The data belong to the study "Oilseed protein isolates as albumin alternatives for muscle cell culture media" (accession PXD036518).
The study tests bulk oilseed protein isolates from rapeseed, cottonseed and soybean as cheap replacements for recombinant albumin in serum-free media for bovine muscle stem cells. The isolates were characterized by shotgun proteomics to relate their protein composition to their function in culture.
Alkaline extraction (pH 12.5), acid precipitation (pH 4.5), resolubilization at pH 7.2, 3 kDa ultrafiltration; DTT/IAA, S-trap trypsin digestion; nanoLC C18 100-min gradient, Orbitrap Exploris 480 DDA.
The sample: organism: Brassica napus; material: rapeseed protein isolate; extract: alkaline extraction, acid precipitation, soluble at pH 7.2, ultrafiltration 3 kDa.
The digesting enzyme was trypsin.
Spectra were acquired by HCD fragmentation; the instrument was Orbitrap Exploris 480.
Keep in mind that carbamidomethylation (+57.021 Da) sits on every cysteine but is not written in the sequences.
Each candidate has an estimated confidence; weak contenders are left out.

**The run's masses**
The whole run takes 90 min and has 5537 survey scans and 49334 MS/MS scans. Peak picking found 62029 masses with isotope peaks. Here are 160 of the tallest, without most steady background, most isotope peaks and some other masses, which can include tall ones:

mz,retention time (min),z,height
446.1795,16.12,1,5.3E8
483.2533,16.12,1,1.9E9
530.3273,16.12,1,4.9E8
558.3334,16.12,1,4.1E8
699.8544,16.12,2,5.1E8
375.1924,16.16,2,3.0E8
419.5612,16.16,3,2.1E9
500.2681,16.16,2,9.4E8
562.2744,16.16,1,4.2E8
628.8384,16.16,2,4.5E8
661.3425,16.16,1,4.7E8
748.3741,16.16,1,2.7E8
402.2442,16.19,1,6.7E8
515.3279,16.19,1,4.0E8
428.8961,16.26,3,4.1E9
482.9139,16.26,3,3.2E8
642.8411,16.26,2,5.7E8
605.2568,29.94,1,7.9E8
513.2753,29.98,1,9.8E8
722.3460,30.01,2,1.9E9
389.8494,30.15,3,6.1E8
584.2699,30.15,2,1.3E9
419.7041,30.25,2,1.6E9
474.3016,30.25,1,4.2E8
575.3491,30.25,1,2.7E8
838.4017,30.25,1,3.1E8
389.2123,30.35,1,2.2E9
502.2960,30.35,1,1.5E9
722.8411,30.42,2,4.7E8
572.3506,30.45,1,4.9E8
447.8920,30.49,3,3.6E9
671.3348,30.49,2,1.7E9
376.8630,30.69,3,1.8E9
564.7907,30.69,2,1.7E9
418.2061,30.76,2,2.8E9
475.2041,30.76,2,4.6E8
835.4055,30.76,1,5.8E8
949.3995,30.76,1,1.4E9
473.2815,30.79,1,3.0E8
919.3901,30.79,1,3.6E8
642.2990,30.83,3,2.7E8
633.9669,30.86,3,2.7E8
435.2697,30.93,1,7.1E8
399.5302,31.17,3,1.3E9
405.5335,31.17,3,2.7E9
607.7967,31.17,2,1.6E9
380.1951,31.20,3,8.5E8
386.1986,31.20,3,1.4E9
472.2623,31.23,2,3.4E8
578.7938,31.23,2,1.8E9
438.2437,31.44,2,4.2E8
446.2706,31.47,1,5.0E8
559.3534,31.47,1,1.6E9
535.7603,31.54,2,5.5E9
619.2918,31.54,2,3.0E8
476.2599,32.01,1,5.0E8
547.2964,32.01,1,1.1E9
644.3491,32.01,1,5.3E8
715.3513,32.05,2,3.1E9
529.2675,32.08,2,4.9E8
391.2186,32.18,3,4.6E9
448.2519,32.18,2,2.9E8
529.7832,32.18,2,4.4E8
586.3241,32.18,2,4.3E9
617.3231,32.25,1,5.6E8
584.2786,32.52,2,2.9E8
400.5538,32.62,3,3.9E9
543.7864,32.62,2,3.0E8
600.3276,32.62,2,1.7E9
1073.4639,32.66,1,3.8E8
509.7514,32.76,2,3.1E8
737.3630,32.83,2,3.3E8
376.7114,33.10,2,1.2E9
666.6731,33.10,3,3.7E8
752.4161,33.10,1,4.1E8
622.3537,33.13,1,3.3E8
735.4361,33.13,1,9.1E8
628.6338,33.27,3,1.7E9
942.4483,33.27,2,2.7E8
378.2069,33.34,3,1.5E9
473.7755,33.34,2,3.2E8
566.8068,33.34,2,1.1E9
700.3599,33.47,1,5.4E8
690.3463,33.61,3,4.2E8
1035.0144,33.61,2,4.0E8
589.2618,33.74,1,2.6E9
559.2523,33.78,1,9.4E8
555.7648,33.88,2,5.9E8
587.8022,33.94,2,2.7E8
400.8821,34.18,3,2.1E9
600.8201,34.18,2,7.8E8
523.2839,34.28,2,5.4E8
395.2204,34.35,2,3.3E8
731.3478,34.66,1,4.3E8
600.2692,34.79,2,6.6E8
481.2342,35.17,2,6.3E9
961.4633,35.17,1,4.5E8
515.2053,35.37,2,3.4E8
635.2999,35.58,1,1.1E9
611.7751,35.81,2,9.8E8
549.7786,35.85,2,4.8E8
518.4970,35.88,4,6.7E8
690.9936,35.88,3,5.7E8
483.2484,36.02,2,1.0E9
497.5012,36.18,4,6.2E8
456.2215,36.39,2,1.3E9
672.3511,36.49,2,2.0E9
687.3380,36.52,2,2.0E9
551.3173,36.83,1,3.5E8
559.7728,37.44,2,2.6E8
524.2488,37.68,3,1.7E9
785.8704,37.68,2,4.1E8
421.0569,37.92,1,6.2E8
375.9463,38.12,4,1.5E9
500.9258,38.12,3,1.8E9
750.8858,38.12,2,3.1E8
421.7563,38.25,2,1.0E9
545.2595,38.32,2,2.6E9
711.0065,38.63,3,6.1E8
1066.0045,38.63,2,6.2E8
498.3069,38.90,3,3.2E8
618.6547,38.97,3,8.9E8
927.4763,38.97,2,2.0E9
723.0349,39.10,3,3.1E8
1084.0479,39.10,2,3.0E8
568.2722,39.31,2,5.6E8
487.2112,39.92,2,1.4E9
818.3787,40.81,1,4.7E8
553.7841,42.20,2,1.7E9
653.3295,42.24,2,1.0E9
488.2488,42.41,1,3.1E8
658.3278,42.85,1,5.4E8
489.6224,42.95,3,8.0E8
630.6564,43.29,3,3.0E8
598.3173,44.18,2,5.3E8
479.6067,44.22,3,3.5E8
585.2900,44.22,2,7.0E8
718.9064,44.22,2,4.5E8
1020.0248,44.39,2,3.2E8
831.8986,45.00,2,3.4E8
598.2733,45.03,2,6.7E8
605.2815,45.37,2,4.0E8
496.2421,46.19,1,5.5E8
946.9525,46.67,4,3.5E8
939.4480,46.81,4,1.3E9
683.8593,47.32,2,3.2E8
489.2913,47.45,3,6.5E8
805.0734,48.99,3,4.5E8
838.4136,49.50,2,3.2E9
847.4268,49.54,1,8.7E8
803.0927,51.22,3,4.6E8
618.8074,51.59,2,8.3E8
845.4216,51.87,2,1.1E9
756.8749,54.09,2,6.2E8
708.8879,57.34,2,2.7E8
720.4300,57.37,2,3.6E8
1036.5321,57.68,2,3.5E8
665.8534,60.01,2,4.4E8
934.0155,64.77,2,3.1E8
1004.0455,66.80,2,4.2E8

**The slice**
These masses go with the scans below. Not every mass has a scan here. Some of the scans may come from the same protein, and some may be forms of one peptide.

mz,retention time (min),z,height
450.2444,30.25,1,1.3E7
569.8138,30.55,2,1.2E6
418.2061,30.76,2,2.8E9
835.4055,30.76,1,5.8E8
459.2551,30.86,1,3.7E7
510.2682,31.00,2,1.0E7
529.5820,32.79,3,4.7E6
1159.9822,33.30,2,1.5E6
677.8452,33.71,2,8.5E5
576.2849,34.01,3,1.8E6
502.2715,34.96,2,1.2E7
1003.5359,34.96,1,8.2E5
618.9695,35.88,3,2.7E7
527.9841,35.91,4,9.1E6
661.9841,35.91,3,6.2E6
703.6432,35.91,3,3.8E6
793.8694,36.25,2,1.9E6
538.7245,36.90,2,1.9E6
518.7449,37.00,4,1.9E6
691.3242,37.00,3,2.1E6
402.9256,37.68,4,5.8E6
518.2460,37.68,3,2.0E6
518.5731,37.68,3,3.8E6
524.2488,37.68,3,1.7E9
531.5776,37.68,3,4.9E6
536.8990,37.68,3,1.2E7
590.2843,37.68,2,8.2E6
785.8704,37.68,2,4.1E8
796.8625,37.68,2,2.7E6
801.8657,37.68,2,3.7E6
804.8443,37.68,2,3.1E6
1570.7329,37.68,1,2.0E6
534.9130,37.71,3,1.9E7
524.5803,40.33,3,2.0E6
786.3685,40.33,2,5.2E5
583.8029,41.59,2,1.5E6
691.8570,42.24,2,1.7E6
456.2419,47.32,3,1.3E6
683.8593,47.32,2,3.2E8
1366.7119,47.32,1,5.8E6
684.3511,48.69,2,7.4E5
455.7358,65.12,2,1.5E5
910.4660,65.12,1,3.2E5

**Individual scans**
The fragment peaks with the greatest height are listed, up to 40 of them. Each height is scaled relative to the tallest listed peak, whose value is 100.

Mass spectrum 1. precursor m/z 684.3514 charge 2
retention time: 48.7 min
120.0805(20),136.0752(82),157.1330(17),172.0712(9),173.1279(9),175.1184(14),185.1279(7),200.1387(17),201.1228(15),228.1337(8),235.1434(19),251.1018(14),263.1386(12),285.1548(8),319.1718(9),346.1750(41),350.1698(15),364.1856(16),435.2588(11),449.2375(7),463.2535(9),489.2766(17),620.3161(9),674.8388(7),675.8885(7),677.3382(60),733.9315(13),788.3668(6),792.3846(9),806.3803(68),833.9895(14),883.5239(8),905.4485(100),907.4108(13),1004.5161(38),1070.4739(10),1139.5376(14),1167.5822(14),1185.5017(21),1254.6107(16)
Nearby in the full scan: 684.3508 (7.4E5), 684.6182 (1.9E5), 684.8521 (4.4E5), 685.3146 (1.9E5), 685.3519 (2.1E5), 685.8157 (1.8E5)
Marked peaks: 175.1184 = y1, 319.1718 = y3, 489.2766 = y5, 620.3161 = y6, 677.3382 = y7, 806.3803 = y8, 905.4485 = y9, 1004.5161 = y10, 1167.5822 = y11, 1254.6107 = y12, 201.1228 = b2, 364.1856 = b3, 463.2535 = b4, 788.3668 = y8-H2O, 346.1750 = b3-H2O, 173.1279 = a2, 435.2588 = a4, 235.1434 = YV-CO internal, 251.1018 = SY internal, 263.1386 = YV internal, 350.1698 = SYV internal, 449.2375 = SYVV internal, 136.0752 = imm Y
Hits: {"ISYVVQ(+0.98)GMGISGR": 0.99}

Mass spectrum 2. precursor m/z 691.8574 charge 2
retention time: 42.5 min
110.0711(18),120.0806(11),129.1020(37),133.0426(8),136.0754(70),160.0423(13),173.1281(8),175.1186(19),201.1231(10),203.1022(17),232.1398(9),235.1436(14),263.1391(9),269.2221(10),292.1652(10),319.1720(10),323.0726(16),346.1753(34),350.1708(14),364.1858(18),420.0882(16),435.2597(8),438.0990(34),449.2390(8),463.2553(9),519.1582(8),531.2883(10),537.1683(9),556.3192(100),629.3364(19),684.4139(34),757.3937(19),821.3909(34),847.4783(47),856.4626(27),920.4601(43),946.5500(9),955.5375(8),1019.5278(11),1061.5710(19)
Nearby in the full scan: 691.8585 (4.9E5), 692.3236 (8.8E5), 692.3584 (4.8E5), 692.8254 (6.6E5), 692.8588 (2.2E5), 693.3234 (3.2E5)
Against scan 1, this peptide measures about 15.01 Da heavier. Recurring here: scan 1's b2, b3, b4, y1 and y3. Moved by the same mass: that scan's y8 to 821.3909, y9 to 920.4601, y10 to 1019.5278.
Marked peaks: 175.1186 = y1, 232.1398 = y2, 319.1720 = y3, 821.3909 = y8, 920.4601 = y9, 1019.5278 = y10, 201.1231 = b2, 364.1858 = b3, 463.2553 = b4, 629.3364 = y7-CH4SO, 757.3937 = y8-CH4SO, 856.4626 = y9-CH4SO, 346.1753 = b3-H2O, 173.1281 = a2, 435.2597 = a4, 350.1708 = SYV internal, 449.2390 = SYVV internal, 136.0754 = imm Y
Hits: {"ISYVVQGM(+15.99)GISGR": 0.99}

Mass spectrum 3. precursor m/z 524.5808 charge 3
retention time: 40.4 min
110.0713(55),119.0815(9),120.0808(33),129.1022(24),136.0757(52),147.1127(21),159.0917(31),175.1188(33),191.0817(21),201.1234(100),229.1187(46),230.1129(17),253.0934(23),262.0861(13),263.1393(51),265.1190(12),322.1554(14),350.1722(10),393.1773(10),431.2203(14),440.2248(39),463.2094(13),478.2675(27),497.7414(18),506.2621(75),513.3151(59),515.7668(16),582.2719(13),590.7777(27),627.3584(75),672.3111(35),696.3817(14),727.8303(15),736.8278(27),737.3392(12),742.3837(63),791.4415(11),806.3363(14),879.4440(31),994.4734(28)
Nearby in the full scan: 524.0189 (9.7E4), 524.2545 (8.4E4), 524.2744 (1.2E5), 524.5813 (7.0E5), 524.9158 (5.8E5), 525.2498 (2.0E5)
Marked peaks: 175.1188 = y1, 513.3151 = y4, 627.3584 = y5, 742.3837 = y6, 879.4440 = y7, 440.2248 = y7^2, 994.4734 = y8, 497.7414 = y8^2, 590.7777 = y9^2, 672.3111 = y10^2, 736.8278 = y11^2, 229.1187 = b2, 582.2719 = y9-NH3^2, 727.8303 = y11-H2O^2, 201.1234 = a2, 253.0934 = DH internal, 110.0713 = imm H, 136.0757 = imm Y, 159.0917 = imm W
Hits: {"VEYWDHN(+0.98)NPQIR": 0.95}

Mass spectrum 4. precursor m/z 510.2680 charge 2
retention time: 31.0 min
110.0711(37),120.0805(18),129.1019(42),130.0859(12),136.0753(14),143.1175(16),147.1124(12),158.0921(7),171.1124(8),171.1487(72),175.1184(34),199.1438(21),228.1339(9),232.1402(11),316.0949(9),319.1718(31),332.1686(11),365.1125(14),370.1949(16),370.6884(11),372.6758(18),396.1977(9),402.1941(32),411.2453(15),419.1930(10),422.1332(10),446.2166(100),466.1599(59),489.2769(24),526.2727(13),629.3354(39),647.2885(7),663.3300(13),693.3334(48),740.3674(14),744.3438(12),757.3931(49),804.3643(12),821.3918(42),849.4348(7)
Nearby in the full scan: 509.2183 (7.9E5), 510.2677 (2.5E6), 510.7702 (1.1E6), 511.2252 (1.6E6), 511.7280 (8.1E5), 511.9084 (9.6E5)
Against scan 2, the neutral mass is about 363.18 Da lighter. Recurring here: scan 2's y1, y2, y3 and y8.
Marked peaks: 175.1184 = y1, 232.1402 = y2, 319.1718 = y3, 489.2769 = y5, 693.3334 = y7, 821.3918 = y8, 199.1438 = b2, 158.0921 = y1-NH3, 629.3354 = y7-CH4SO, 757.3931 = y8-CH4SO, 804.3643 = y8-NH3, 402.1941 = y8-H2O^2, 171.1487 = a2
Hits: {"VVQGM(+15.99)GISGR": 0.99}

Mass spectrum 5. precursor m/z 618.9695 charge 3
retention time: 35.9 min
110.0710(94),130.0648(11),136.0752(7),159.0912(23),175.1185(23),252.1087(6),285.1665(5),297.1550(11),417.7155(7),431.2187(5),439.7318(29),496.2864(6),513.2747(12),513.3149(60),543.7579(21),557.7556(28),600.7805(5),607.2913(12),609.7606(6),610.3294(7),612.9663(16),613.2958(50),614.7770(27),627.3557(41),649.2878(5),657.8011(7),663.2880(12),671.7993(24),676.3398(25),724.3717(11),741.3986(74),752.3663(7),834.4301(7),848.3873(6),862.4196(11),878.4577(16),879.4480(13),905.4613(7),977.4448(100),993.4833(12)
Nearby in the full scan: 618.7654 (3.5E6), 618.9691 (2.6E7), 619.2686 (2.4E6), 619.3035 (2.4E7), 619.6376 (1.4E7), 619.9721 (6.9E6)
Against scan 3, this peptide measures about 283.17 Da heavier. The peaks in common include scan 3's y1, y4 and y5.
Marked peaks: 175.1185 = y1, 513.3149 = y4, 627.3557 = y5, 741.3986 = y6, 878.4577 = y7, 439.7318 = y7^2, 993.4833 = y8, 285.1665 = b3, 513.2747 = b5, 676.3398 = b6, 862.4196 = b7, 977.4448 = b8, 557.7556 = b9^2, 614.7770 = b10^2, 671.7993 = b11^2, 496.2864 = y4-NH3, 610.3294 = y5-NH3, 724.3717 = y6-NH3, 431.2187 = y7-NH3^2, 663.2880 = b11-NH3^2, 612.9663 = prec-H2O^3, 613.2958 = prec-NH3^3, 252.1087 = HN internal, 110.0710 = imm H, 136.0752 = imm Y, 159.0912 = imm W
Hits: {"AGRVEYWDHNNPQIR": 0.99}

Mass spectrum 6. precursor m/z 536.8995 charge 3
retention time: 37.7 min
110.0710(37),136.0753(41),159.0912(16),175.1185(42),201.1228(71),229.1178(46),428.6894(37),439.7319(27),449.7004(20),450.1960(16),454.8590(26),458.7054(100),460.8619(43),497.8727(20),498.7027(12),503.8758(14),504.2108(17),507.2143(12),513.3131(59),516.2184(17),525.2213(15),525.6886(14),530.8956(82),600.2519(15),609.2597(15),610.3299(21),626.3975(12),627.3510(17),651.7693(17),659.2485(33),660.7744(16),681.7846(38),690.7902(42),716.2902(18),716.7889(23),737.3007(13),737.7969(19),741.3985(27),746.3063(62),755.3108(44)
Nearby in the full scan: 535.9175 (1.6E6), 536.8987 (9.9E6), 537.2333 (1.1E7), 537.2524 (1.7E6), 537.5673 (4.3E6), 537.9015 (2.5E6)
Against scan 3, the neutral mass is about 36.96 Da heavier. Recurring here: scan 3's b2, y1, y4 and y5. Shifted by that mass, divided by the ion's charge: scan 3's y8^2 to 516.2184, y9^2 to 609.2597, y10^2 to 690.7902, y11^2 to 755.3108.
Marked peaks: 175.1185 = y1, 513.3131 = y4, 627.3510 = y5, 741.3985 = y6, 439.7319 = y7^2, 516.2184 = y8^2, 609.2597 = y9^2, 690.7902 = y10^2, 460.8619 = y10^3, 755.3108 = y11^2, 503.8758 = y11^3, 229.1178 = b2, 610.3299 = y5-NH3, 507.2143 = y8-H2O^2, 600.2519 = y9-H2O^2, 681.7846 = y10-H2O^2, 746.3063 = y11-H2O^2, 201.1228 = a2, 530.8956 = prec-H2O^3, 110.0710 = imm H, 136.0753 = imm Y, 159.0912 = imm W, 504.2108 = y11^3 13C
Hits: {"VEYWDHNNPQIR + a calcium ion in place of two protons (+37.947 Da) (site open)": 0.90}

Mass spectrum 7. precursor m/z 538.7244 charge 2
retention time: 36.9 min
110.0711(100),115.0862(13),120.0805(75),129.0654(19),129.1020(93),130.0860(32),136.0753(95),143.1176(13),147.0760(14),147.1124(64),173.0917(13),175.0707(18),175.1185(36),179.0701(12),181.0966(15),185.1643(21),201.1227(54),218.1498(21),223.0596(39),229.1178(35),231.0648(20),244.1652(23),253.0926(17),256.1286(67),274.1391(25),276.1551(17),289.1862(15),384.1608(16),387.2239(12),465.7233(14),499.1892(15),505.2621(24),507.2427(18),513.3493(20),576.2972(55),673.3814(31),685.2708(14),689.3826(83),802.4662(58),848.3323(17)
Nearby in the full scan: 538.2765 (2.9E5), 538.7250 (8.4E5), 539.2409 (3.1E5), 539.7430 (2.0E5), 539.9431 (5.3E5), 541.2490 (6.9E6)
Relative to scan 3, the neutral mass is about 495.29 Da lighter. Recurring here: that scan's b2. Shifted by that mass: that scan's y7 to 384.1608 (y3 here), y8 to 499.1892 (y4 here).
Marked peaks: 384.1608 = y3, 499.1892 = y4, 685.2708 = y5, 848.3323 = y6, 229.1178 = b2, 201.1227 = a2, 110.0711 = imm H, 136.0753 = imm Y
Hits: {"VEYWDHNN": 0.75, "something unlisted": 0.25}

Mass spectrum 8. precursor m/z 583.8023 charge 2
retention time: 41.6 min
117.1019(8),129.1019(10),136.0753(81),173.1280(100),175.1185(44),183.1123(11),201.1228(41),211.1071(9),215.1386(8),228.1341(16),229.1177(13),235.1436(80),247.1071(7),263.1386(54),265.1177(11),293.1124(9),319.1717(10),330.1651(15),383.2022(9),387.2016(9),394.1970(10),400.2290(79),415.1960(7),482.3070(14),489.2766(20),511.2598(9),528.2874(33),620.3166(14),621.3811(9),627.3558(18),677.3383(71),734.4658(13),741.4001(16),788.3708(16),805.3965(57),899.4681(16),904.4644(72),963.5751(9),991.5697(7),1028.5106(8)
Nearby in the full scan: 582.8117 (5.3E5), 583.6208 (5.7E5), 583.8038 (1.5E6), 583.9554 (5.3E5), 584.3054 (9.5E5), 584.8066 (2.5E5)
Against scan 4, the neutral mass is about 147.07 Da heavier. Shared peaks include scan 4's y1, y3 and y5.
Marked peaks: 175.1185 = y1, 319.1717 = y3, 489.2766 = y5, 620.3166 = y6, 677.3383 = y7, 805.3965 = y8, 904.4644 = y9, 263.1386 = b2, 330.1651 = y7-H2O^2, 788.3708 = y8-NH3, 394.1970 = y8-H2O^2, 235.1436 = a2, 173.1280 = IS-CO internal, 183.1123 = IS-H2O internal, 201.1228 = IS internal, 228.1341 = VQ internal, 136.0753 = imm Y
Hits: {"YVVQGMGISGR": 0.99}

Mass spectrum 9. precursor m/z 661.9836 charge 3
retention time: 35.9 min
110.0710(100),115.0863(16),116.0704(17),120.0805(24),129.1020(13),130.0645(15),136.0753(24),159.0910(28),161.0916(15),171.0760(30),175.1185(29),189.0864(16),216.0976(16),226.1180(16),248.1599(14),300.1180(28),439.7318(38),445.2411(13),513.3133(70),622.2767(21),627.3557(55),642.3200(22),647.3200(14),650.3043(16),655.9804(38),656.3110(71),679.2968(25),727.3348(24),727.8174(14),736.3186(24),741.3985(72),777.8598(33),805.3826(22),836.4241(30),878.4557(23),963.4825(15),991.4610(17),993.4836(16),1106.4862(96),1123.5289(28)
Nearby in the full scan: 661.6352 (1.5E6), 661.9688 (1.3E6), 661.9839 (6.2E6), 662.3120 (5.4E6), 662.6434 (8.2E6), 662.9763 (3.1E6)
Relative to scan 5, the neutral mass is about 129.04 Da heavier. The two peak together, so the shorter may have broken off the longer in the ion source. The peaks in common include that scan's y1, y4, y5, y6, y7, y7^2 and y8. Shifted by that mass, divided by the ion's charge: scan 5's b5 to 642.3200 (b6 here), b6 to 805.3826 (b7 here), b7 to 991.4610 (b8 here), b8 to 1106.4862 (b9 here), b9^2 to 622.2767 (b10^2 here).
Marked peaks: 175.1185 = y1, 513.3133 = y4, 627.3557 = y5, 741.3985 = y6, 878.4557 = y7, 439.7318 = y7^2, 993.4836 = y8, 642.3200 = b6, 805.3826 = b7, 991.4610 = b8, 1106.4862 = b9, 622.2767 = b10^2, 679.2968 = b11^2, 736.3186 = b12^2, 727.3348 = y11-H2O^2, 655.9804 = prec-H2O^3, 656.3110 = prec-NH3^3, 226.1180 = PQ internal, 110.0710 = imm H, 136.0753 = imm Y, 159.0910 = imm W
Hits: {"EAGRVEYWDHNNPQIR": 0.99}

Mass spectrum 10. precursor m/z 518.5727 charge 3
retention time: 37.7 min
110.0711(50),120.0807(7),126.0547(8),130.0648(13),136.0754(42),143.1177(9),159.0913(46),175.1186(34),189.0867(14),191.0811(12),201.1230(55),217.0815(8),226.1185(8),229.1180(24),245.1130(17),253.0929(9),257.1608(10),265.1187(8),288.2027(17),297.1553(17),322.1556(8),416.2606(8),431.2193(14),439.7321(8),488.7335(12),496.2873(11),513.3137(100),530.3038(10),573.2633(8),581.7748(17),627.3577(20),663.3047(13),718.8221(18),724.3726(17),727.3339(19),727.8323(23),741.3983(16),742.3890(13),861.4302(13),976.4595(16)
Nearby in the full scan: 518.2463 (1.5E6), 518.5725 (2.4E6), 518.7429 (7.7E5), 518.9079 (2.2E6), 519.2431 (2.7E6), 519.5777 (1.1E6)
Marked peaks: none made
Hits: unassigned

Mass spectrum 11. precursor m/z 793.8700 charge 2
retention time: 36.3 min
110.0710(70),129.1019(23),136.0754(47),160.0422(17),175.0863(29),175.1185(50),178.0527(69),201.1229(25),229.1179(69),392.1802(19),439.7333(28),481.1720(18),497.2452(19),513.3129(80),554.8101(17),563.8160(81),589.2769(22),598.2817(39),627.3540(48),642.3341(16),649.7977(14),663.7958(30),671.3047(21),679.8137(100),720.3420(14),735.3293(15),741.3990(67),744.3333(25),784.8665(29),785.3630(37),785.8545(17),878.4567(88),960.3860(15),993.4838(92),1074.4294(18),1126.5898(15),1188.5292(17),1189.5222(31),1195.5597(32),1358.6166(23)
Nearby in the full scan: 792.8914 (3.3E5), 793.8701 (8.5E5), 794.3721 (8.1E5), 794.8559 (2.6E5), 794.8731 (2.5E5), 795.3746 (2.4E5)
Against scan 3, the neutral mass is about 15.00 Da heavier. Recurring here: scan 3's b2, y1, y4 and y5. Shifted by that mass, divided by the ion's charge: scan 3's y9^2 to 598.2817, y10^2 to 679.8137, y11^2 to 744.3333.
Marked peaks: 175.1185 = y1, 513.3129 = y4, 627.3540 = y5, 741.3990 = y6, 878.4567 = y7, 439.7333 = y7^2, 993.4838 = y8, 497.2452 = y8^2, 1195.5597 = y9, 598.2817 = y9^2, 1358.6166 = y10, 679.8137 = y10^2, 744.3333 = y11^2, 229.1179 = b2, 392.1802 = b3, 960.3860 = b7, 1074.4294 = b8, 589.2769 = y9-H2O^2, 671.3047 = y10-NH3^2, 735.3293 = y11-H2O^2, 201.1229 = a2, 784.8665 = prec-H2O^2, 785.3630 = prec-NH3^2, 481.1720 = YW(+15.99)D internal, 110.0710 = imm H, 136.0754 = imm Y
Hits: {"VEYW(+15.99)DHNNPQIR": 0.90}

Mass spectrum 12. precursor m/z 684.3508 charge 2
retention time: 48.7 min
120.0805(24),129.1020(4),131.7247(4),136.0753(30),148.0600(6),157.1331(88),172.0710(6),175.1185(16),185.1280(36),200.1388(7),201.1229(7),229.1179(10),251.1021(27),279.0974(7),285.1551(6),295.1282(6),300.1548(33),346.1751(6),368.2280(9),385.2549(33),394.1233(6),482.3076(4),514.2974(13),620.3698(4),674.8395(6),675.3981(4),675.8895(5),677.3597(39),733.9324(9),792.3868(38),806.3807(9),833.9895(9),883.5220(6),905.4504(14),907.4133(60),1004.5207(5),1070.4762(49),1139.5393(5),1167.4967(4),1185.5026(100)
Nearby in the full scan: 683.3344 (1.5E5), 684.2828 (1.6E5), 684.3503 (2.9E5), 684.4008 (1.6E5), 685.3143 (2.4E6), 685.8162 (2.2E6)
The same precursor as scan 1 and at about the same time. Shared peaks include scan 1's b2, y1, y8, y9 and y10.
Marked peaks: 175.1185 = y1, 806.3807 = y8, 905.4504 = y9, 1004.5207 = y10, 201.1229 = b2, 346.1751 = b3-H2O, 136.0753 = imm Y
Hits: {"ISYVVQ(+0.98)GMGISGR": 0.80, "something unlisted": 0.20}

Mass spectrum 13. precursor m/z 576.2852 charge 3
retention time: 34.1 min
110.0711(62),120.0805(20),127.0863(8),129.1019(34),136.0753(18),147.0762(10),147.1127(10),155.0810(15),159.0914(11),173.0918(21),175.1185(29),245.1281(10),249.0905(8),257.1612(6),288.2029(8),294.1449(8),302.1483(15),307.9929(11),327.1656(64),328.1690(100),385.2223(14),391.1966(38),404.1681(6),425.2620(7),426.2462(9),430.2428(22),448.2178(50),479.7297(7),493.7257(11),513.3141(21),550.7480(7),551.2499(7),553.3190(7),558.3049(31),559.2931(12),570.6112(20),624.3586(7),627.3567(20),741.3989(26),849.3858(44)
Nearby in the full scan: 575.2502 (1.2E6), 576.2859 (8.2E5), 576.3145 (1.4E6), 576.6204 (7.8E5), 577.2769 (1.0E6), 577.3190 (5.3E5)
Relative to scan 5, the neutral mass is about 128.05 Da lighter. Shared peaks include that scan's y1, y4, y5 and y6. Moved by the same mass, divided by the ion's charge: scan 5's b5 to 385.2223 (b3 here), b8 to 849.3858 (b6 here), b9^2 to 493.7257 (b7^2 here), b10^2 to 550.7480 (b8^2 here).
Marked peaks: 175.1185 = y1, 288.2029 = y2, 513.3141 = y4, 257.1612 = y4^2, 627.3567 = y5, 741.3989 = y6, 385.2223 = b3, 849.3858 = b6, 493.7257 = b7^2, 550.7480 = b8^2, 120.0805 = b2-NH3^2, 570.6112 = prec-NH3^3, 110.0711 = imm H, 136.0753 = imm Y, 159.0914 = imm W, 551.2499 = b8^2 13C
Hits: {"RVEYWDHNNPQIR": 0.99}

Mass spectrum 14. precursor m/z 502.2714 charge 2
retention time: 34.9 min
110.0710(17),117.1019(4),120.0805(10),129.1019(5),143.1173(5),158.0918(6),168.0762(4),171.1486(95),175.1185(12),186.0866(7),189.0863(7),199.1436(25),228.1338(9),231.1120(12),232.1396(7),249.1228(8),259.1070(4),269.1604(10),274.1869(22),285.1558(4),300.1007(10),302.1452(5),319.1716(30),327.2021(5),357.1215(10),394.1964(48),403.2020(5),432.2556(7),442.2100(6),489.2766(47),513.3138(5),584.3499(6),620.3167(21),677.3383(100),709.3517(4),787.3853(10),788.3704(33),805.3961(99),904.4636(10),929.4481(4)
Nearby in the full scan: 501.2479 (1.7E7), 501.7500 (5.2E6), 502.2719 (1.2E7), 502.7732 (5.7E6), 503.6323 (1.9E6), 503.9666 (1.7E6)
Against scan 4, the neutral mass is about 15.99 Da lighter. Recurring here: scan 4's b2, y1, y2, y3 and y5. Moved by the same mass: that scan's y7 to 677.3383, y8 to 805.3961.
Marked peaks: 175.1185 = y1, 232.1396 = y2, 319.1716 = y3, 432.2556 = y4, 489.2766 = y5, 620.3167 = y6, 677.3383 = y7, 805.3961 = y8, 403.2020 = y8^2, 904.4636 = y9, 199.1436 = b2, 327.2021 = b3, 158.0918 = y1-NH3, 302.1452 = y3-NH3, 787.3853 = y8-H2O, 788.3704 = y8-NH3, 394.1964 = y8-H2O^2, 171.1486 = a2, 186.0866 = QG internal, 228.1338 = VQ internal, 285.1558 = VQG internal
Hits: {"VVQGMGISGR": 0.99}

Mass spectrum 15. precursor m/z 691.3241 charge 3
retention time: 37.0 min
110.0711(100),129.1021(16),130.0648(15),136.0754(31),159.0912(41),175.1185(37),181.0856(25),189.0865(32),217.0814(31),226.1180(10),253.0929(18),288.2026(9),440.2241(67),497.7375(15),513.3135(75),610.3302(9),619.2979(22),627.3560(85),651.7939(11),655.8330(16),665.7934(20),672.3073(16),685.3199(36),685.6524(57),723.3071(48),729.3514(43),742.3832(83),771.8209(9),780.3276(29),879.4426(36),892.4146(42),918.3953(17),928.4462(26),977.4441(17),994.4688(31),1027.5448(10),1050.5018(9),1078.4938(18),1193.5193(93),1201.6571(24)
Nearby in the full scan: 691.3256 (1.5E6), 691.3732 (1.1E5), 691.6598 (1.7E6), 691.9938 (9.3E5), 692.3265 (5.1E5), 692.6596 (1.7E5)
Compared with scan 3, the neutral mass is about 500.23 Da heavier. The peaks in common include scan 3's y4, y5, y6, y7, y7^2, y8, y8^2 and y10^2. Moved by the same mass: scan 3's b2 to 729.3514 (b7 here).
Marked peaks: 175.1185 = y1, 288.2026 = y2, 513.3135 = y4, 627.3560 = y5, 742.3832 = y6, 879.4426 = y7, 440.2241 = y7^2, 994.4688 = y8, 497.7375 = y8^2, 672.3073 = y10^2, 928.4462 = y15^2, 619.2979 = y15^3, 217.0814 = b2, 729.3514 = b7, 892.4146 = b8, 1078.4938 = b9, 1193.5193 = b10, 665.7934 = b11^2, 723.3071 = b12^2, 780.3276 = b13^2, 610.3302 = y5-NH3, 977.4441 = y8-NH3, 771.8209 = b13-NH3^2, 189.0865 = a2, 1050.5018 = a9, 685.3199 = prec-H2O^3, 685.6524 = prec-NH3^3, 226.1180 = PQ internal, 253.0929 = DH internal, 110.0711 = imm H, 136.0754 = imm Y, 159.0912 = imm W
Hits: {"SEAGRVEYWDHN(+0.98)NPQIR": 0.99}

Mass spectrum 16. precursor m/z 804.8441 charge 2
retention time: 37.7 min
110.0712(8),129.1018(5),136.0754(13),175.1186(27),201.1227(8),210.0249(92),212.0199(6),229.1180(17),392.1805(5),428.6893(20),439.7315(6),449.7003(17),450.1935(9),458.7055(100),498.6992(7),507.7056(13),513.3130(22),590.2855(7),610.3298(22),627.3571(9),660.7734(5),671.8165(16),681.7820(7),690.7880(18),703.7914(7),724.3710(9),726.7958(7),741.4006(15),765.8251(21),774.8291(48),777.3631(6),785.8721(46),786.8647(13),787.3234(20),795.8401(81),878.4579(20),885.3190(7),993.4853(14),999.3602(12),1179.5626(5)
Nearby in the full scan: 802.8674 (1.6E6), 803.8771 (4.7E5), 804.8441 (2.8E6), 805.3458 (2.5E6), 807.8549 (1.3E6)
The same neutral mass as scan 6, in a different charge state and at about the same time. A modification may sit on another residue here, which would move the fragments between the two sites. Recurring here: that scan's y1, y4, y5, y6 and y7^2.
Marked peaks: 175.1186 = y1, 513.3130 = y4, 627.3571 = y5, 741.4006 = y6, 878.4579 = y7, 439.7315 = y7^2, 993.4853 = y8, 1179.5626 = y9, 590.2855 = y9^2, 671.8165 = y10^2, 610.3298 = y5-NH3, 724.3710 = y6-NH3, 795.8401 = prec-H2O^2, 110.0712 = imm H, 136.0754 = imm Y
Hits: {"VEYWDHNNPQIR with a calcium ion in place of two protons (+37.947 Da); the site is not settled": 0.90}

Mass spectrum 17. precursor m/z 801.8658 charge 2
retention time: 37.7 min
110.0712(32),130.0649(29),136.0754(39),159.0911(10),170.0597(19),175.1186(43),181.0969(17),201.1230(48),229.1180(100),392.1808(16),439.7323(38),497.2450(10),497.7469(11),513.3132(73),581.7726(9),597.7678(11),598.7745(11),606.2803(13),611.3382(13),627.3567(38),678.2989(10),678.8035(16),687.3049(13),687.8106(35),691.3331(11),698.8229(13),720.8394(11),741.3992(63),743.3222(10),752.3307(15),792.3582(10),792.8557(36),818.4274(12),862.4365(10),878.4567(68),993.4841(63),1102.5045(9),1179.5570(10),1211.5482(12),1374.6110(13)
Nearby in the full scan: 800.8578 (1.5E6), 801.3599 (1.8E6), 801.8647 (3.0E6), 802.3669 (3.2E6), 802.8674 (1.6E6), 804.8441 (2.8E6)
Against scan 16, the neutral mass is about 5.96 Da lighter. Shared peaks include that scan's y1, y4, y5, y6, y7, y7^2 and y8.
Marked peaks: 175.1186 = y1, 513.3132 = y4, 627.3567 = y5, 741.3992 = y6, 878.4567 = y7, 439.7323 = y7^2, 993.4841 = y8, 497.2450 = y8^2, 1211.5482 = y9, 606.2803 = y9^2, 1374.6110 = y10, 687.8106 = y10^2, 752.3307 = y11^2, 229.1180 = b2, 392.1808 = b3, 597.7678 = y9-NH3^2, 678.8035 = y10-H2O^2, 743.3222 = y11-H2O^2, 201.1230 = a2, 792.8557 = prec-H2O^2, 110.0712 = imm H, 136.0754 = imm Y, 159.0911 = imm W, 497.7469 = y8^2 13C
Hits: {"VEYW(+31.99)DHNNPQIR": 0.90}

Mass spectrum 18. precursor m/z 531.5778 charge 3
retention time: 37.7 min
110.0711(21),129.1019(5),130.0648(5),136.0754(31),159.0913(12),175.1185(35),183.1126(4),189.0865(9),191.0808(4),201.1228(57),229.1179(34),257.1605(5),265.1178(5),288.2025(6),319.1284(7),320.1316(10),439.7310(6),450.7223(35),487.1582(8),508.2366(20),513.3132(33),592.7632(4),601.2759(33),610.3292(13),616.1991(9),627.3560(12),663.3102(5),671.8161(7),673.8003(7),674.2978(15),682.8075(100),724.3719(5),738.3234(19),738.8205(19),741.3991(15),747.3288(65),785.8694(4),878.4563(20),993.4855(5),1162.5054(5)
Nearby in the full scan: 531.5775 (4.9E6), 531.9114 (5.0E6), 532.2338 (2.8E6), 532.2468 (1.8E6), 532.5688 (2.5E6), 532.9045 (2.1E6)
Marked peaks: none made
Hits: no peptide assigned

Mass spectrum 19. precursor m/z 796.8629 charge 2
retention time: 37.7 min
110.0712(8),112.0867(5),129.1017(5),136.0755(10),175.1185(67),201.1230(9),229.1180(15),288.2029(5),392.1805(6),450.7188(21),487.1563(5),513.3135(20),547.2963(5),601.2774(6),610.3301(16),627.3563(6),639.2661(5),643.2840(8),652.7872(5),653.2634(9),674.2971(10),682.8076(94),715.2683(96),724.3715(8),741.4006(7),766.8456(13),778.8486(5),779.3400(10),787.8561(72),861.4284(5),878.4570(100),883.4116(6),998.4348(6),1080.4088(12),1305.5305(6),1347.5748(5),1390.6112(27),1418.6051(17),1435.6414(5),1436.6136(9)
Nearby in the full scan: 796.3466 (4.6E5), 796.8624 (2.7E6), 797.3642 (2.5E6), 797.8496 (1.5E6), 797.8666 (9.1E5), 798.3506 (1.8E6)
Compared with scan 11, the neutral mass is about 5.99 Da heavier. Shared peaks include scan 11's b2, b3, y1, y4, y5, y6 and y7. Shifted by that mass, divided by the ion's charge: scan 11's b8 to 1080.4088, y9^2 to 601.2774, y10^2 to 682.8076.
Marked peaks: 175.1185 = y1, 288.2029 = y2, 513.3135 = y4, 627.3563 = y5, 741.4006 = y6, 878.4570 = y7, 601.2774 = y9^2, 682.8076 = y10^2, 229.1180 = b2, 392.1805 = b3, 715.2683 = b5, 1080.4088 = b8, 1305.5305 = b10, 653.2634 = b10^2, 1418.6051 = b11, 610.3301 = y5-NH3, 724.3715 = y6-NH3, 861.4284 = y7-NH3, 998.4348 = y8-NH3, 1347.5748 = y10-NH3, 674.2971 = y10-NH3^2, 201.1230 = a2, 1390.6112 = a11, 787.8561 = prec-H2O^2, 487.1563 = YWD(+21.98) internal, 110.0712 = imm H, 112.0867 = imm R-NH3, 136.0755 = imm Y
Hits: {"VEYWDHNNPQIR plus a sodium ion in place of a proton (+21.982 Da), site not determined": 0.90}

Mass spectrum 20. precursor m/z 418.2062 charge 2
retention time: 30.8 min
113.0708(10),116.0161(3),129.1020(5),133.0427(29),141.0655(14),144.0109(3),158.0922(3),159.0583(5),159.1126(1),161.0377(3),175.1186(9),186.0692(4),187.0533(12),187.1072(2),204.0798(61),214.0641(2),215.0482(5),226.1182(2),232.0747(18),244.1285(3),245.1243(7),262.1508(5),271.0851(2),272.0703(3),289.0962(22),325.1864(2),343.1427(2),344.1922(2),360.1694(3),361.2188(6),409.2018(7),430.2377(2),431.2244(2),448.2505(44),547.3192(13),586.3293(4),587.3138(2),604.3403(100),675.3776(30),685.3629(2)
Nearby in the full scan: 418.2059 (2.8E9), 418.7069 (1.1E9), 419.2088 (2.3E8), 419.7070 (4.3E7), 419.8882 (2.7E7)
Marked peaks: 175.1186 = y1, 262.1508 = y2, 361.2188 = y3, 448.2505 = y4, 547.3192 = y5, 604.3403 = y6, 675.3776 = y7, 232.0747 = b2, 289.0962 = b3, 158.0922 = y1-NH3, 245.1243 = y2-NH3, 344.1922 = y3-NH3, 430.2377 = y4-H2O, 431.2244 = y4-NH3, 586.3293 = y6-H2O, 587.3138 = y6-NH3, 214.0641 = b2-H2O, 271.0851 = b3-H2O, 133.0427 = a1, 204.0798 = a2, 409.2018 = prec-H2O^2, 159.1126 = VS-CO internal, 187.1072 = VS internal, 226.1182 = GVS-H2O internal, 244.1285 = GVS internal
Hits: {"CAGVSVSR": 0.99}

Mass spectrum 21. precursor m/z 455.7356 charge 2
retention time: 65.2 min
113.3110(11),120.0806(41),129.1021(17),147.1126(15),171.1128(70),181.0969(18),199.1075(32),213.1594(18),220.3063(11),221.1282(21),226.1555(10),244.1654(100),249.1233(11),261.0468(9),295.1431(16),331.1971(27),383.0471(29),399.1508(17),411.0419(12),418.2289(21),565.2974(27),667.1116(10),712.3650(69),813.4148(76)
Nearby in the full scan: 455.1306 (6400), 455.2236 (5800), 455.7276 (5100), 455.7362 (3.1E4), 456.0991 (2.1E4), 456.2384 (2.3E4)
Marked peaks: 147.1126 = y1, 244.1654 = y2, 331.1971 = y3, 418.2289 = y4, 565.2974 = y5, 712.3650 = y6, 813.4148 = y7, 199.1075 = b2, 129.1021 = y1-H2O, 226.1555 = y2-H2O, 181.0969 = b2-H2O, 171.1128 = a2, 221.1282 = TF-CO internal, 249.1233 = TF internal, 295.1431 = FF internal, 120.0806 = imm F
Hits: {"PTFFSSPK": 0.99}

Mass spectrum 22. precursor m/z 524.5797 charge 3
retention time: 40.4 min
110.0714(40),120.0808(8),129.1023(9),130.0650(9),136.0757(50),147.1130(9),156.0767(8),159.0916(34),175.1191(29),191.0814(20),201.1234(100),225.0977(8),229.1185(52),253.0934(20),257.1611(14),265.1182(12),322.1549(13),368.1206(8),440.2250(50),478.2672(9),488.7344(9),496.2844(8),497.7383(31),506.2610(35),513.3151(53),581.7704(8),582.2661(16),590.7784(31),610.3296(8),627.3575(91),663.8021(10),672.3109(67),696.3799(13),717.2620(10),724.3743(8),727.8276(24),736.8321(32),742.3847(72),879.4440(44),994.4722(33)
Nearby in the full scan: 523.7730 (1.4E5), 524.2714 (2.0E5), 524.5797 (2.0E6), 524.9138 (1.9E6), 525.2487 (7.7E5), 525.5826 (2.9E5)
Same precursor as scan 3 and at about the same time. Shared peaks include that scan's y6, y7, y7^2, y8, y8^2, y9^2, y10^2 and y11^2.
Marked peaks: 175.1191 = y1, 513.3151 = y4, 257.1611 = y4^2, 627.3575 = y5, 742.3847 = y6, 879.4440 = y7, 440.2250 = y7^2, 994.4722 = y8, 497.7383 = y8^2, 590.7784 = y9^2, 672.3109 = y10^2, 736.8321 = y11^2, 229.1185 = b2, 496.2844 = y4-NH3, 610.3296 = y5-NH3, 488.7344 = y8-H2O^2, 581.7704 = y9-H2O^2, 582.2661 = y9-NH3^2, 663.8021 = y10-NH3^2, 727.8276 = y11-H2O^2, 201.1234 = a2, 225.0977 = DH-CO internal, 253.0934 = DH internal, 368.1206 = DHN(+0.98) internal, 110.0714 = imm H, 136.0757 = imm Y, 159.0916 = imm W
Hits: {"VEYWDHN(+0.98)NPQIR": 0.98}

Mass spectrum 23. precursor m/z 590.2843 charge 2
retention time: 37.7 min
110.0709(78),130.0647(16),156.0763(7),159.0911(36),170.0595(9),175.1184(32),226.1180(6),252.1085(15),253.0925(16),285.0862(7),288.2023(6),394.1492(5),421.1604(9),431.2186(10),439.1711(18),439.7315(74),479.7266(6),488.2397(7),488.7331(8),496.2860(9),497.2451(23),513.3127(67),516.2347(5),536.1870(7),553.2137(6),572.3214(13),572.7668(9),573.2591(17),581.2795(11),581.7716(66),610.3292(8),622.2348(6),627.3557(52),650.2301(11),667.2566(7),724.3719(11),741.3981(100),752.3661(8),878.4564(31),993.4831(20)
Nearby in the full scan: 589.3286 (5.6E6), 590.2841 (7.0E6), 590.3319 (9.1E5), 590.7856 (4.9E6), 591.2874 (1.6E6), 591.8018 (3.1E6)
Compared with scan 13, the neutral mass is about 547.28 Da lighter. The peaks in common include that scan's y1, y2, y4, y5 and y6.
Marked peaks: 175.1184 = y1, 288.2023 = y2, 513.3127 = y4, 627.3557 = y5, 741.3981 = y6, 878.4564 = y7, 439.7315 = y7^2, 993.4831 = y8, 497.2451 = y8^2, 439.1711 = b3, 553.2137 = b4, 667.2566 = b5, 496.2860 = y4-NH3, 610.3292 = y5-NH3, 724.3719 = y6-NH3, 431.2186 = y7-NH3^2, 488.2397 = y8-H2O^2, 488.7331 = y8-NH3^2, 421.1604 = b3-H2O, 536.1870 = b4-NH3, 650.2301 = b5-NH3, 581.2795 = prec-H2O^2, 581.7716 = prec-NH3^2, 226.1180 = PQ internal, 252.1085 = HN internal, 253.0925 = DH internal, 110.0709 = imm H, 159.0911 = imm W
Hits: {"WDHNNPQIR": 0.99}

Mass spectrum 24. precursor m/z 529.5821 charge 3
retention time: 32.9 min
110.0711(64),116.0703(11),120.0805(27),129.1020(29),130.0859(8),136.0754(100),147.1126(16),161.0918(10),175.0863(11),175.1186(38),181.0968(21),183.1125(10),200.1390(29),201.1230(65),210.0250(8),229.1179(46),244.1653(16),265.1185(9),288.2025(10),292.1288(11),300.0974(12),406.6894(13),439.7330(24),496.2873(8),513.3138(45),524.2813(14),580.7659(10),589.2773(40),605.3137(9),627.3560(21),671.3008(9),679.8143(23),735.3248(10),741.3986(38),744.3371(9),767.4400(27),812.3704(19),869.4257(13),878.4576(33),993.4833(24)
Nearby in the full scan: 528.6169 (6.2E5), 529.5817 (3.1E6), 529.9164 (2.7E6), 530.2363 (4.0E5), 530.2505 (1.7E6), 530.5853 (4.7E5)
Same neutral mass as scan 11, in a different charge state, but 3 min earlier. Recurring here: scan 11's y4, y5, y6, y7, y7^2, y8, y10^2 and y11^2.
Marked peaks: 175.1186 = y1, 288.2025 = y2, 513.3138 = y4, 627.3560 = y5, 741.3986 = y6, 878.4576 = y7, 439.7330 = y7^2, 993.4833 = y8, 679.8143 = y10^2, 744.3371 = y11^2, 229.1179 = b2, 496.2873 = y4-NH3, 589.2773 = y9-H2O^2, 671.3008 = y10-NH3^2, 735.3248 = y11-H2O^2, 201.1230 = a2, 110.0711 = imm H, 136.0754 = imm Y
Hits: {"VEYW(+15.99)DHNNPQIR": 0.75, "something unlisted": 0.25}

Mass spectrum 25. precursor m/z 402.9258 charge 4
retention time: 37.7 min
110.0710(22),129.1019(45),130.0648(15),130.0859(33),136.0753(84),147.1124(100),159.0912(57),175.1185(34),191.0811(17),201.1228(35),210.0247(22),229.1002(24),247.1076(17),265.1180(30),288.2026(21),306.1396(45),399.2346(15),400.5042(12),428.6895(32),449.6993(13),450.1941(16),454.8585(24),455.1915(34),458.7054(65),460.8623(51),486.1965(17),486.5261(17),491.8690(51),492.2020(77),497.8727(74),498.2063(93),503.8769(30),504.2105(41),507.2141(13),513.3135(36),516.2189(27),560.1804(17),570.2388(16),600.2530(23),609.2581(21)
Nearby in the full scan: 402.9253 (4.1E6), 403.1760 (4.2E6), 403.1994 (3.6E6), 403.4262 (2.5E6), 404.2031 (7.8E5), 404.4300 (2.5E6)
Same neutral mass and time as scan 6, whose y4, y8^2, y9^2, y10^3 and y11^3 are here too. So it is probably the same peptide, though this scan can't settle it alone.
Marked peaks: none made
Hits: unassigned

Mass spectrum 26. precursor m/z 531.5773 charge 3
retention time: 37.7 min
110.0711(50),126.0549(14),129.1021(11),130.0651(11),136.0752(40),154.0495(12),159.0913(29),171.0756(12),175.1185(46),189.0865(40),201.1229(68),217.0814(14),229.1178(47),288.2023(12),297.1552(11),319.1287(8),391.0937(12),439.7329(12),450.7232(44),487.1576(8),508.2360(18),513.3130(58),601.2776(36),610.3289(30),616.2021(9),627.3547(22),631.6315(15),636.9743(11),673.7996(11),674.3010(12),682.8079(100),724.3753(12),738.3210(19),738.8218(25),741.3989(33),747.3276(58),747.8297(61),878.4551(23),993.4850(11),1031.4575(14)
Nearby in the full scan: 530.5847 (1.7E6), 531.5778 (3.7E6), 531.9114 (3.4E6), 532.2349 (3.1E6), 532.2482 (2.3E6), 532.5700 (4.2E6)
The same neutral mass as scan 19, in a different charge state and at about the same time. Recurring here: that scan's y1, y2, y4, y5, y6, y7, y9^2 and y10^2.
Marked peaks: 175.1185 = y1, 288.2023 = y2, 513.3130 = y4, 627.3547 = y5, 741.3989 = y6, 878.4551 = y7, 439.7329 = y7^2, 508.2360 = y8^2, 601.2776 = y9^2, 682.8079 = y10^2, 747.3276 = y11^2, 229.1178 = b2, 610.3289 = y5-NH3, 724.3753 = y6-NH3, 673.7996 = y10-H2O^2, 738.3210 = y11-H2O^2, 738.8218 = y11-NH3^2, 201.1229 = a2, 487.1576 = YWD(+21.98) internal, 616.2021 = EYWD(+21.98) internal, 110.0711 = imm H, 136.0752 = imm Y, 159.0913 = imm W, 674.3010 = y10-H2O^2 13C, 747.8297 = y11^2 13C
Hits: {"VEYWDHNNPQIR and a sodium ion in place of a proton (+21.982 Da), position not fixed by the fragments": 0.90}

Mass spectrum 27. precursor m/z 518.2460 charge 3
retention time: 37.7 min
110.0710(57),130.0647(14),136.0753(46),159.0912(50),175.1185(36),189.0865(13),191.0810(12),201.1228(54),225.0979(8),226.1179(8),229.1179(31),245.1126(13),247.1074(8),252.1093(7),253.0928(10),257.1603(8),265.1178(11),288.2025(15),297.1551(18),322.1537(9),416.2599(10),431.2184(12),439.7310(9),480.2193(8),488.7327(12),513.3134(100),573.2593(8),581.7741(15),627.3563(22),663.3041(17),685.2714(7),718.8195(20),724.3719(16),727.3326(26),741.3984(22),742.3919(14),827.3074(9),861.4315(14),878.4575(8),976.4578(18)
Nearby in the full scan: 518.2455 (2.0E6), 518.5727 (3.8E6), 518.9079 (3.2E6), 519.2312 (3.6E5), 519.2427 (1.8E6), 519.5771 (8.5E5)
Relative to scan 22, the neutral mass is about 19.00 Da lighter. The peaks in common include that scan's b2, y1, y4, y4^2 and y5. Moved by the same mass, divided by the ion's charge: scan 22's y11^2 to 727.3326.
Marked peaks: 175.1185 = y1, 288.2025 = y2, 416.2599 = y3, 513.3134 = y4, 257.1603 = y4^2, 627.3563 = y5, 741.3984 = y6, 878.4575 = y7, 439.7310 = y7^2, 727.3326 = y11^2, 229.1179 = b2, 724.3719 = y6-NH3, 861.4315 = y7-NH3, 431.2184 = y7-NH3^2, 718.8195 = y11-NH3^2, 201.1228 = a2, 226.1179 = PQ internal, 252.1093 = HN internal, 110.0710 = imm H, 136.0753 = imm Y, 159.0912 = imm W
Hits: {"VEYWD(-18.01)HNNPQIR": 0.80, "something unlisted": 0.20}

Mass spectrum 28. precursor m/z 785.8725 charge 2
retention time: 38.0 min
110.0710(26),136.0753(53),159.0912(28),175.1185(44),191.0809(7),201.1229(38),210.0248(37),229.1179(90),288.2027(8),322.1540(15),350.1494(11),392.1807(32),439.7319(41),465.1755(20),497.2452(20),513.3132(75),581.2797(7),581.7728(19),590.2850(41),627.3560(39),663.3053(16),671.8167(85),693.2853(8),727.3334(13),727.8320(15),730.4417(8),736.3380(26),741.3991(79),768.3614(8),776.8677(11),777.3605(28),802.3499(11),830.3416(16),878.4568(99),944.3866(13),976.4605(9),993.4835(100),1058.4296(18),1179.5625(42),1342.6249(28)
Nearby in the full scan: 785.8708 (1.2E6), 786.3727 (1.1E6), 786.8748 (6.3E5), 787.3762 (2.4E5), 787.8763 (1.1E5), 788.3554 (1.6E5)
Relative to scan 22, the neutral mass is about 0.99 Da lighter. Shared peaks include that scan's b2, y1, y4 and y5. Shifted by that mass, divided by the ion's charge: that scan's y6 to 741.3991, y7 to 878.4568, y7^2 to 439.7319, y8 to 993.4835, y8^2 to 497.2452.
Marked peaks: 175.1185 = y1, 288.2027 = y2, 513.3132 = y4, 627.3560 = y5, 741.3991 = y6, 878.4568 = y7, 439.7319 = y7^2, 993.4835 = y8, 497.2452 = y8^2, 1179.5625 = y9, 590.2850 = y9^2, 1342.6249 = y10, 671.8167 = y10^2, 736.3380 = y11^2, 229.1179 = b2, 392.1807 = b3, 693.2853 = b5, 830.3416 = b6, 944.3866 = b7, 1058.4296 = b8, 976.4605 = y8-NH3, 581.2797 = y9-H2O^2, 581.7728 = y9-NH3^2, 663.3053 = y10-NH3^2, 727.3334 = y11-H2O^2, 201.1229 = a2, 802.3499 = a6, 776.8677 = prec-H2O^2, 777.3605 = prec-NH3^2, 322.1540 = YW-CO internal, 350.1494 = YW internal, 465.1755 = YWD internal, 110.0710 = imm H, 136.0753 = imm Y, 159.0912 = imm W, 727.8320 = y11-H2O^2 13C
Hits: {"VEYWDHNNPQIR": 0.99}

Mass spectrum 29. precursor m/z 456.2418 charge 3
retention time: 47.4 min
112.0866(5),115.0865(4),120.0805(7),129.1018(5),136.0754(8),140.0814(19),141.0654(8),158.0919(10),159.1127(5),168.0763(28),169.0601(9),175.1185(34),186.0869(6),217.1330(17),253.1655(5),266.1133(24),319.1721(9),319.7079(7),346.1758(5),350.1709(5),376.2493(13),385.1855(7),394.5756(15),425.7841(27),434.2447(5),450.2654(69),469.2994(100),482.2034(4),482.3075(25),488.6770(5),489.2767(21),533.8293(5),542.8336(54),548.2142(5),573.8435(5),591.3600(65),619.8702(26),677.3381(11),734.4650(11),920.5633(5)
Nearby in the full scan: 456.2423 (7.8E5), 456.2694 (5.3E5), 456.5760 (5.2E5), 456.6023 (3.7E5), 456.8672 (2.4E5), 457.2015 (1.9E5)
Against scan 1, this peptide measures about 0.98 Da lighter. Recurring here: that scan's y1, y3, y5 and y7.
Marked peaks: 175.1185 = y1, 319.1721 = y3, 489.2767 = y5, 677.3381 = y7, 158.0919 = y1-NH3, 346.1758 = b3-H2O, 112.0866 = imm R-NH3, 136.0754 = imm Y
Hits: {"ISYVVQGMGISGR": 0.90}

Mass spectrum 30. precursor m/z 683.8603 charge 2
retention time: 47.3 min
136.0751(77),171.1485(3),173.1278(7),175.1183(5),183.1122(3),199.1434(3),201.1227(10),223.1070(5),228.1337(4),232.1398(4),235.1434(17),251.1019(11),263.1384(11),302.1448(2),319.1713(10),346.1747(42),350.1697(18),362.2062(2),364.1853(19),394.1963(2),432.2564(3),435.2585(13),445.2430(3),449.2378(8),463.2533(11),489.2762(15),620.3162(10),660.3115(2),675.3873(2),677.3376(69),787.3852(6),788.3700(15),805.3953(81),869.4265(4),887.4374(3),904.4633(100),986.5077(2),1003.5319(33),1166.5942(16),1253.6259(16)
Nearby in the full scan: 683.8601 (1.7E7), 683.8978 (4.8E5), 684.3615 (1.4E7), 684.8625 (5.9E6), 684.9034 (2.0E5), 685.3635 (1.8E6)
Same neutral mass as scan 29, at another charge and at about the same time. The peaks in common include that scan's y1, y3, y5 and y7.
Marked peaks: 175.1183 = y1, 232.1398 = y2, 319.1713 = y3, 432.2564 = y4, 489.2762 = y5, 620.3162 = y6, 677.3376 = y7, 805.3953 = y8, 904.4633 = y9, 1003.5319 = y10, 1166.5942 = y11, 1253.6259 = y12, 201.1227 = b2, 364.1853 = b3, 463.2533 = b4, 302.1448 = y3-NH3, 660.3115 = y7-NH3, 787.3852 = y8-H2O, 788.3700 = y8-NH3, 394.1963 = y8-H2O^2, 887.4374 = y9-NH3, 986.5077 = y10-NH3, 183.1122 = b2-H2O, 346.1747 = b3-H2O, 445.2430 = b4-H2O, 173.1278 = a2, 435.2585 = a4, 171.1485 = VV-CO internal, 199.1434 = VV internal, 223.1070 = SY-CO internal, 228.1337 = VQ internal, 235.1434 = YV-CO internal, 251.1019 = SY internal, 263.1384 = YV internal, 350.1697 = SYV internal, 362.2062 = YVV internal, 449.2378 = SYVV internal, 136.0751 = imm Y
Hits: {"ISYVVQGMGISGR": 0.99}

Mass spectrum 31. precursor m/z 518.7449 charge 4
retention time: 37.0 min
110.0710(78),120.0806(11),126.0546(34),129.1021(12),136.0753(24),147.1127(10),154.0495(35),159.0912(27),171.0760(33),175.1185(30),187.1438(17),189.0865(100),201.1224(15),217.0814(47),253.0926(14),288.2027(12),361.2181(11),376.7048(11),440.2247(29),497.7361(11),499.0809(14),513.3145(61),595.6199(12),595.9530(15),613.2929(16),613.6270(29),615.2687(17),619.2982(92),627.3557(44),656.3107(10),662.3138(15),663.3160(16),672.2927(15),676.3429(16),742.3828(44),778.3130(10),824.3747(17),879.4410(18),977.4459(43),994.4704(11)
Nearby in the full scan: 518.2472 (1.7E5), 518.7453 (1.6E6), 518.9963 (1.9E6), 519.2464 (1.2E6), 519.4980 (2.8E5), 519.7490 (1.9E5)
Same neutral mass as scan 15, in a different charge state and at about the same time. Shared peaks include that scan's y4, y5, y6, y7, y7^2, y8, y8^2 and y15^3.
Marked peaks: 175.1185 = y1, 288.2027 = y2, 513.3145 = y4, 627.3557 = y5, 742.3828 = y6, 879.4410 = y7, 440.2247 = y7^2, 994.4704 = y8, 497.7361 = y8^2, 595.6199 = y14^3, 619.2982 = y15^3, 662.3138 = y16^3, 217.0814 = b2, 977.4459 = y8-NH3, 189.0865 = a2, 253.0926 = DH internal, 110.0710 = imm H, 136.0753 = imm Y, 159.0912 = imm W, 595.9530 = y14^3 13C
Hits: {"SEAGRVEYWDHN(+0.98)NPQIR": 0.95}

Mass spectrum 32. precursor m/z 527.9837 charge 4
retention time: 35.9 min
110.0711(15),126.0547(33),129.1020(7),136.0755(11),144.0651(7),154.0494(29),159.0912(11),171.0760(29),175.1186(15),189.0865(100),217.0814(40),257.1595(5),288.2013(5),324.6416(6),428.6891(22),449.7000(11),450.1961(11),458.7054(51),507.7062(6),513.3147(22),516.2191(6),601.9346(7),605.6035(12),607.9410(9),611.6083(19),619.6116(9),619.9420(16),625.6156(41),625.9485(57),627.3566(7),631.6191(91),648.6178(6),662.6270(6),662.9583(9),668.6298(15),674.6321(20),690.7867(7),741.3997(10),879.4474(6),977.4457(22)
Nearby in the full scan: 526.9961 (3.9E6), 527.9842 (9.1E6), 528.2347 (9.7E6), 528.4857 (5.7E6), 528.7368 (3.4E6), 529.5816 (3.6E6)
Against scan 6, the neutral mass is about 500.23 Da heavier. Recurring here: scan 6's y1, y4, y5, y6, y8^2 and y10^2.
Marked peaks: 175.1186 = y1, 288.2013 = y2, 513.3147 = y4, 257.1595 = y4^2, 627.3566 = y5, 741.3997 = y6, 516.2191 = y8^2, 690.7867 = y10^2, 607.9410 = y14^3, 631.6191 = y15^3, 674.6321 = y16^3, 217.0814 = b2, 507.7062 = y8-NH3^2, 189.0865 = a2, 110.0711 = imm H, 136.0755 = imm Y, 159.0912 = imm W
Hits: {"SEAGRVEYWDHNNPQIR, carrying a calcium ion in place of two protons (+37.947 Da) at an undetermined site": 0.90}

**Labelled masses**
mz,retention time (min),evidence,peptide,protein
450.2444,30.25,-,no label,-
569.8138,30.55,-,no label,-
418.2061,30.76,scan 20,CAGVSVSR,CRU1
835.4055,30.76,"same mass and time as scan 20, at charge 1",CAGVSVSR,CRU1
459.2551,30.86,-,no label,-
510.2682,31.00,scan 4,VVQGM(+15.99)GISGR,CRU1
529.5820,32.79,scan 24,VEYW(+15.99)DHNNPQIR (uncertain),"CRU1, if the peptide is right"
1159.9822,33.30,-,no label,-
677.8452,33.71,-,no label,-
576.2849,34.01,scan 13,RVEYWDHNNPQIR,CRU1
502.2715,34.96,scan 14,VVQGMGISGR,CRU1
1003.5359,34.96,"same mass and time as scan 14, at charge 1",VVQGMGISGR,CRU1
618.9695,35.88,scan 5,AGRVEYWDHNNPQIR,CRU1
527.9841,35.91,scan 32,SEAGRVEYWDHNNPQIR + a calcium ion in place of two protons (+37.947 Da) (site open),CRU1
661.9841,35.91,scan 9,EAGRVEYWDHNNPQIR,CRU1
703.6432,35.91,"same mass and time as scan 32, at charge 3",SEAGRVEYWDHNNPQIR + a calcium ion in place of two protons (+37.947 Da) (site open),CRU1
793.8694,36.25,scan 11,VEYW(+15.99)DHNNPQIR,CRU1
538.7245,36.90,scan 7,VEYWDHNN (uncertain),"CRU1, if the peptide is right"
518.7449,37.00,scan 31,SEAGRVEYWDHN(+0.98)NPQIR,CRU1
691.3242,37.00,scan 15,SEAGRVEYWDHN(+0.98)NPQIR,CRU1
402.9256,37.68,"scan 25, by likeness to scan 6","VEYWDHNNPQIR, carrying a calcium ion in place of two protons (+37.947 Da) at an undetermined site",CRU1
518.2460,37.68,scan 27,VEYWD(-18.01)HNNPQIR (uncertain),"CRU1, if the peptide is right"
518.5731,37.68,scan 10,no label,-
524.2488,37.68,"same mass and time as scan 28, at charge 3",VEYWDHNNPQIR,CRU1
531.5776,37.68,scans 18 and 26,VEYWDHNNPQIR with a sodium ion in place of a proton (+21.982 Da); the site is not settled,CRU1
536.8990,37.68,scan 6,"VEYWDHNNPQIR and a calcium ion in place of two protons (+37.947 Da), position not fixed by the fragments",CRU1
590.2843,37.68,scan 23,WDHNNPQIR,CRU1
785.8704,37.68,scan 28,VEYWDHNNPQIR,CRU1
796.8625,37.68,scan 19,VEYWDHNNPQIR + a sodium ion in place of a proton (+21.982 Da) (site open),CRU1
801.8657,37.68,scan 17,VEYW(+31.99)DHNNPQIR,CRU1
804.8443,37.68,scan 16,VEYWDHNNPQIR + a calcium ion in place of two protons (+37.947 Da) (site open),CRU1
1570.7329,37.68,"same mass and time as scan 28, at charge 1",VEYWDHNNPQIR,CRU1
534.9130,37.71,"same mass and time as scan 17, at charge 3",VEYW(+31.99)DHNNPQIR,CRU1
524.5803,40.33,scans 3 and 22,VEYWDHN(+0.98)NPQIR,CRU1
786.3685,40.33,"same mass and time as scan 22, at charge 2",VEYWDHN(+0.98)NPQIR,CRU1
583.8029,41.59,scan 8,YVVQGMGISGR,CRU1
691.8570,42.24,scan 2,ISYVVQGM(+15.99)GISGR,CRU1
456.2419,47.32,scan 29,ISYVVQGMGISGR,CRU1
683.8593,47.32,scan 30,ISYVVQGMGISGR,CRU1
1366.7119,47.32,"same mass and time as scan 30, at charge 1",ISYVVQGMGISGR,CRU1
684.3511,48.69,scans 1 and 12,ISYVVQ(+0.98)GMGISGR,CRU1
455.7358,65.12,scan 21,PTFFSSPK,CRU1
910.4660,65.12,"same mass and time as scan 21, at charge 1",PTFFSSPK,CRU1

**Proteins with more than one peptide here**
- Scans 1, 2, 3, 4, 5, 6, 8, 9, 11, 13, 14, 15, 16, 17, 19, 20, 21, 22, 23, 26, 28, 29, 30, 31 and 32: 11 peptides of Cruciferin CRU1 (CRU1, P33525). These scans cover residues 53-77 and 88-108 of its 509 residues. Scans 7, 12, 24 and 27 may belong here too.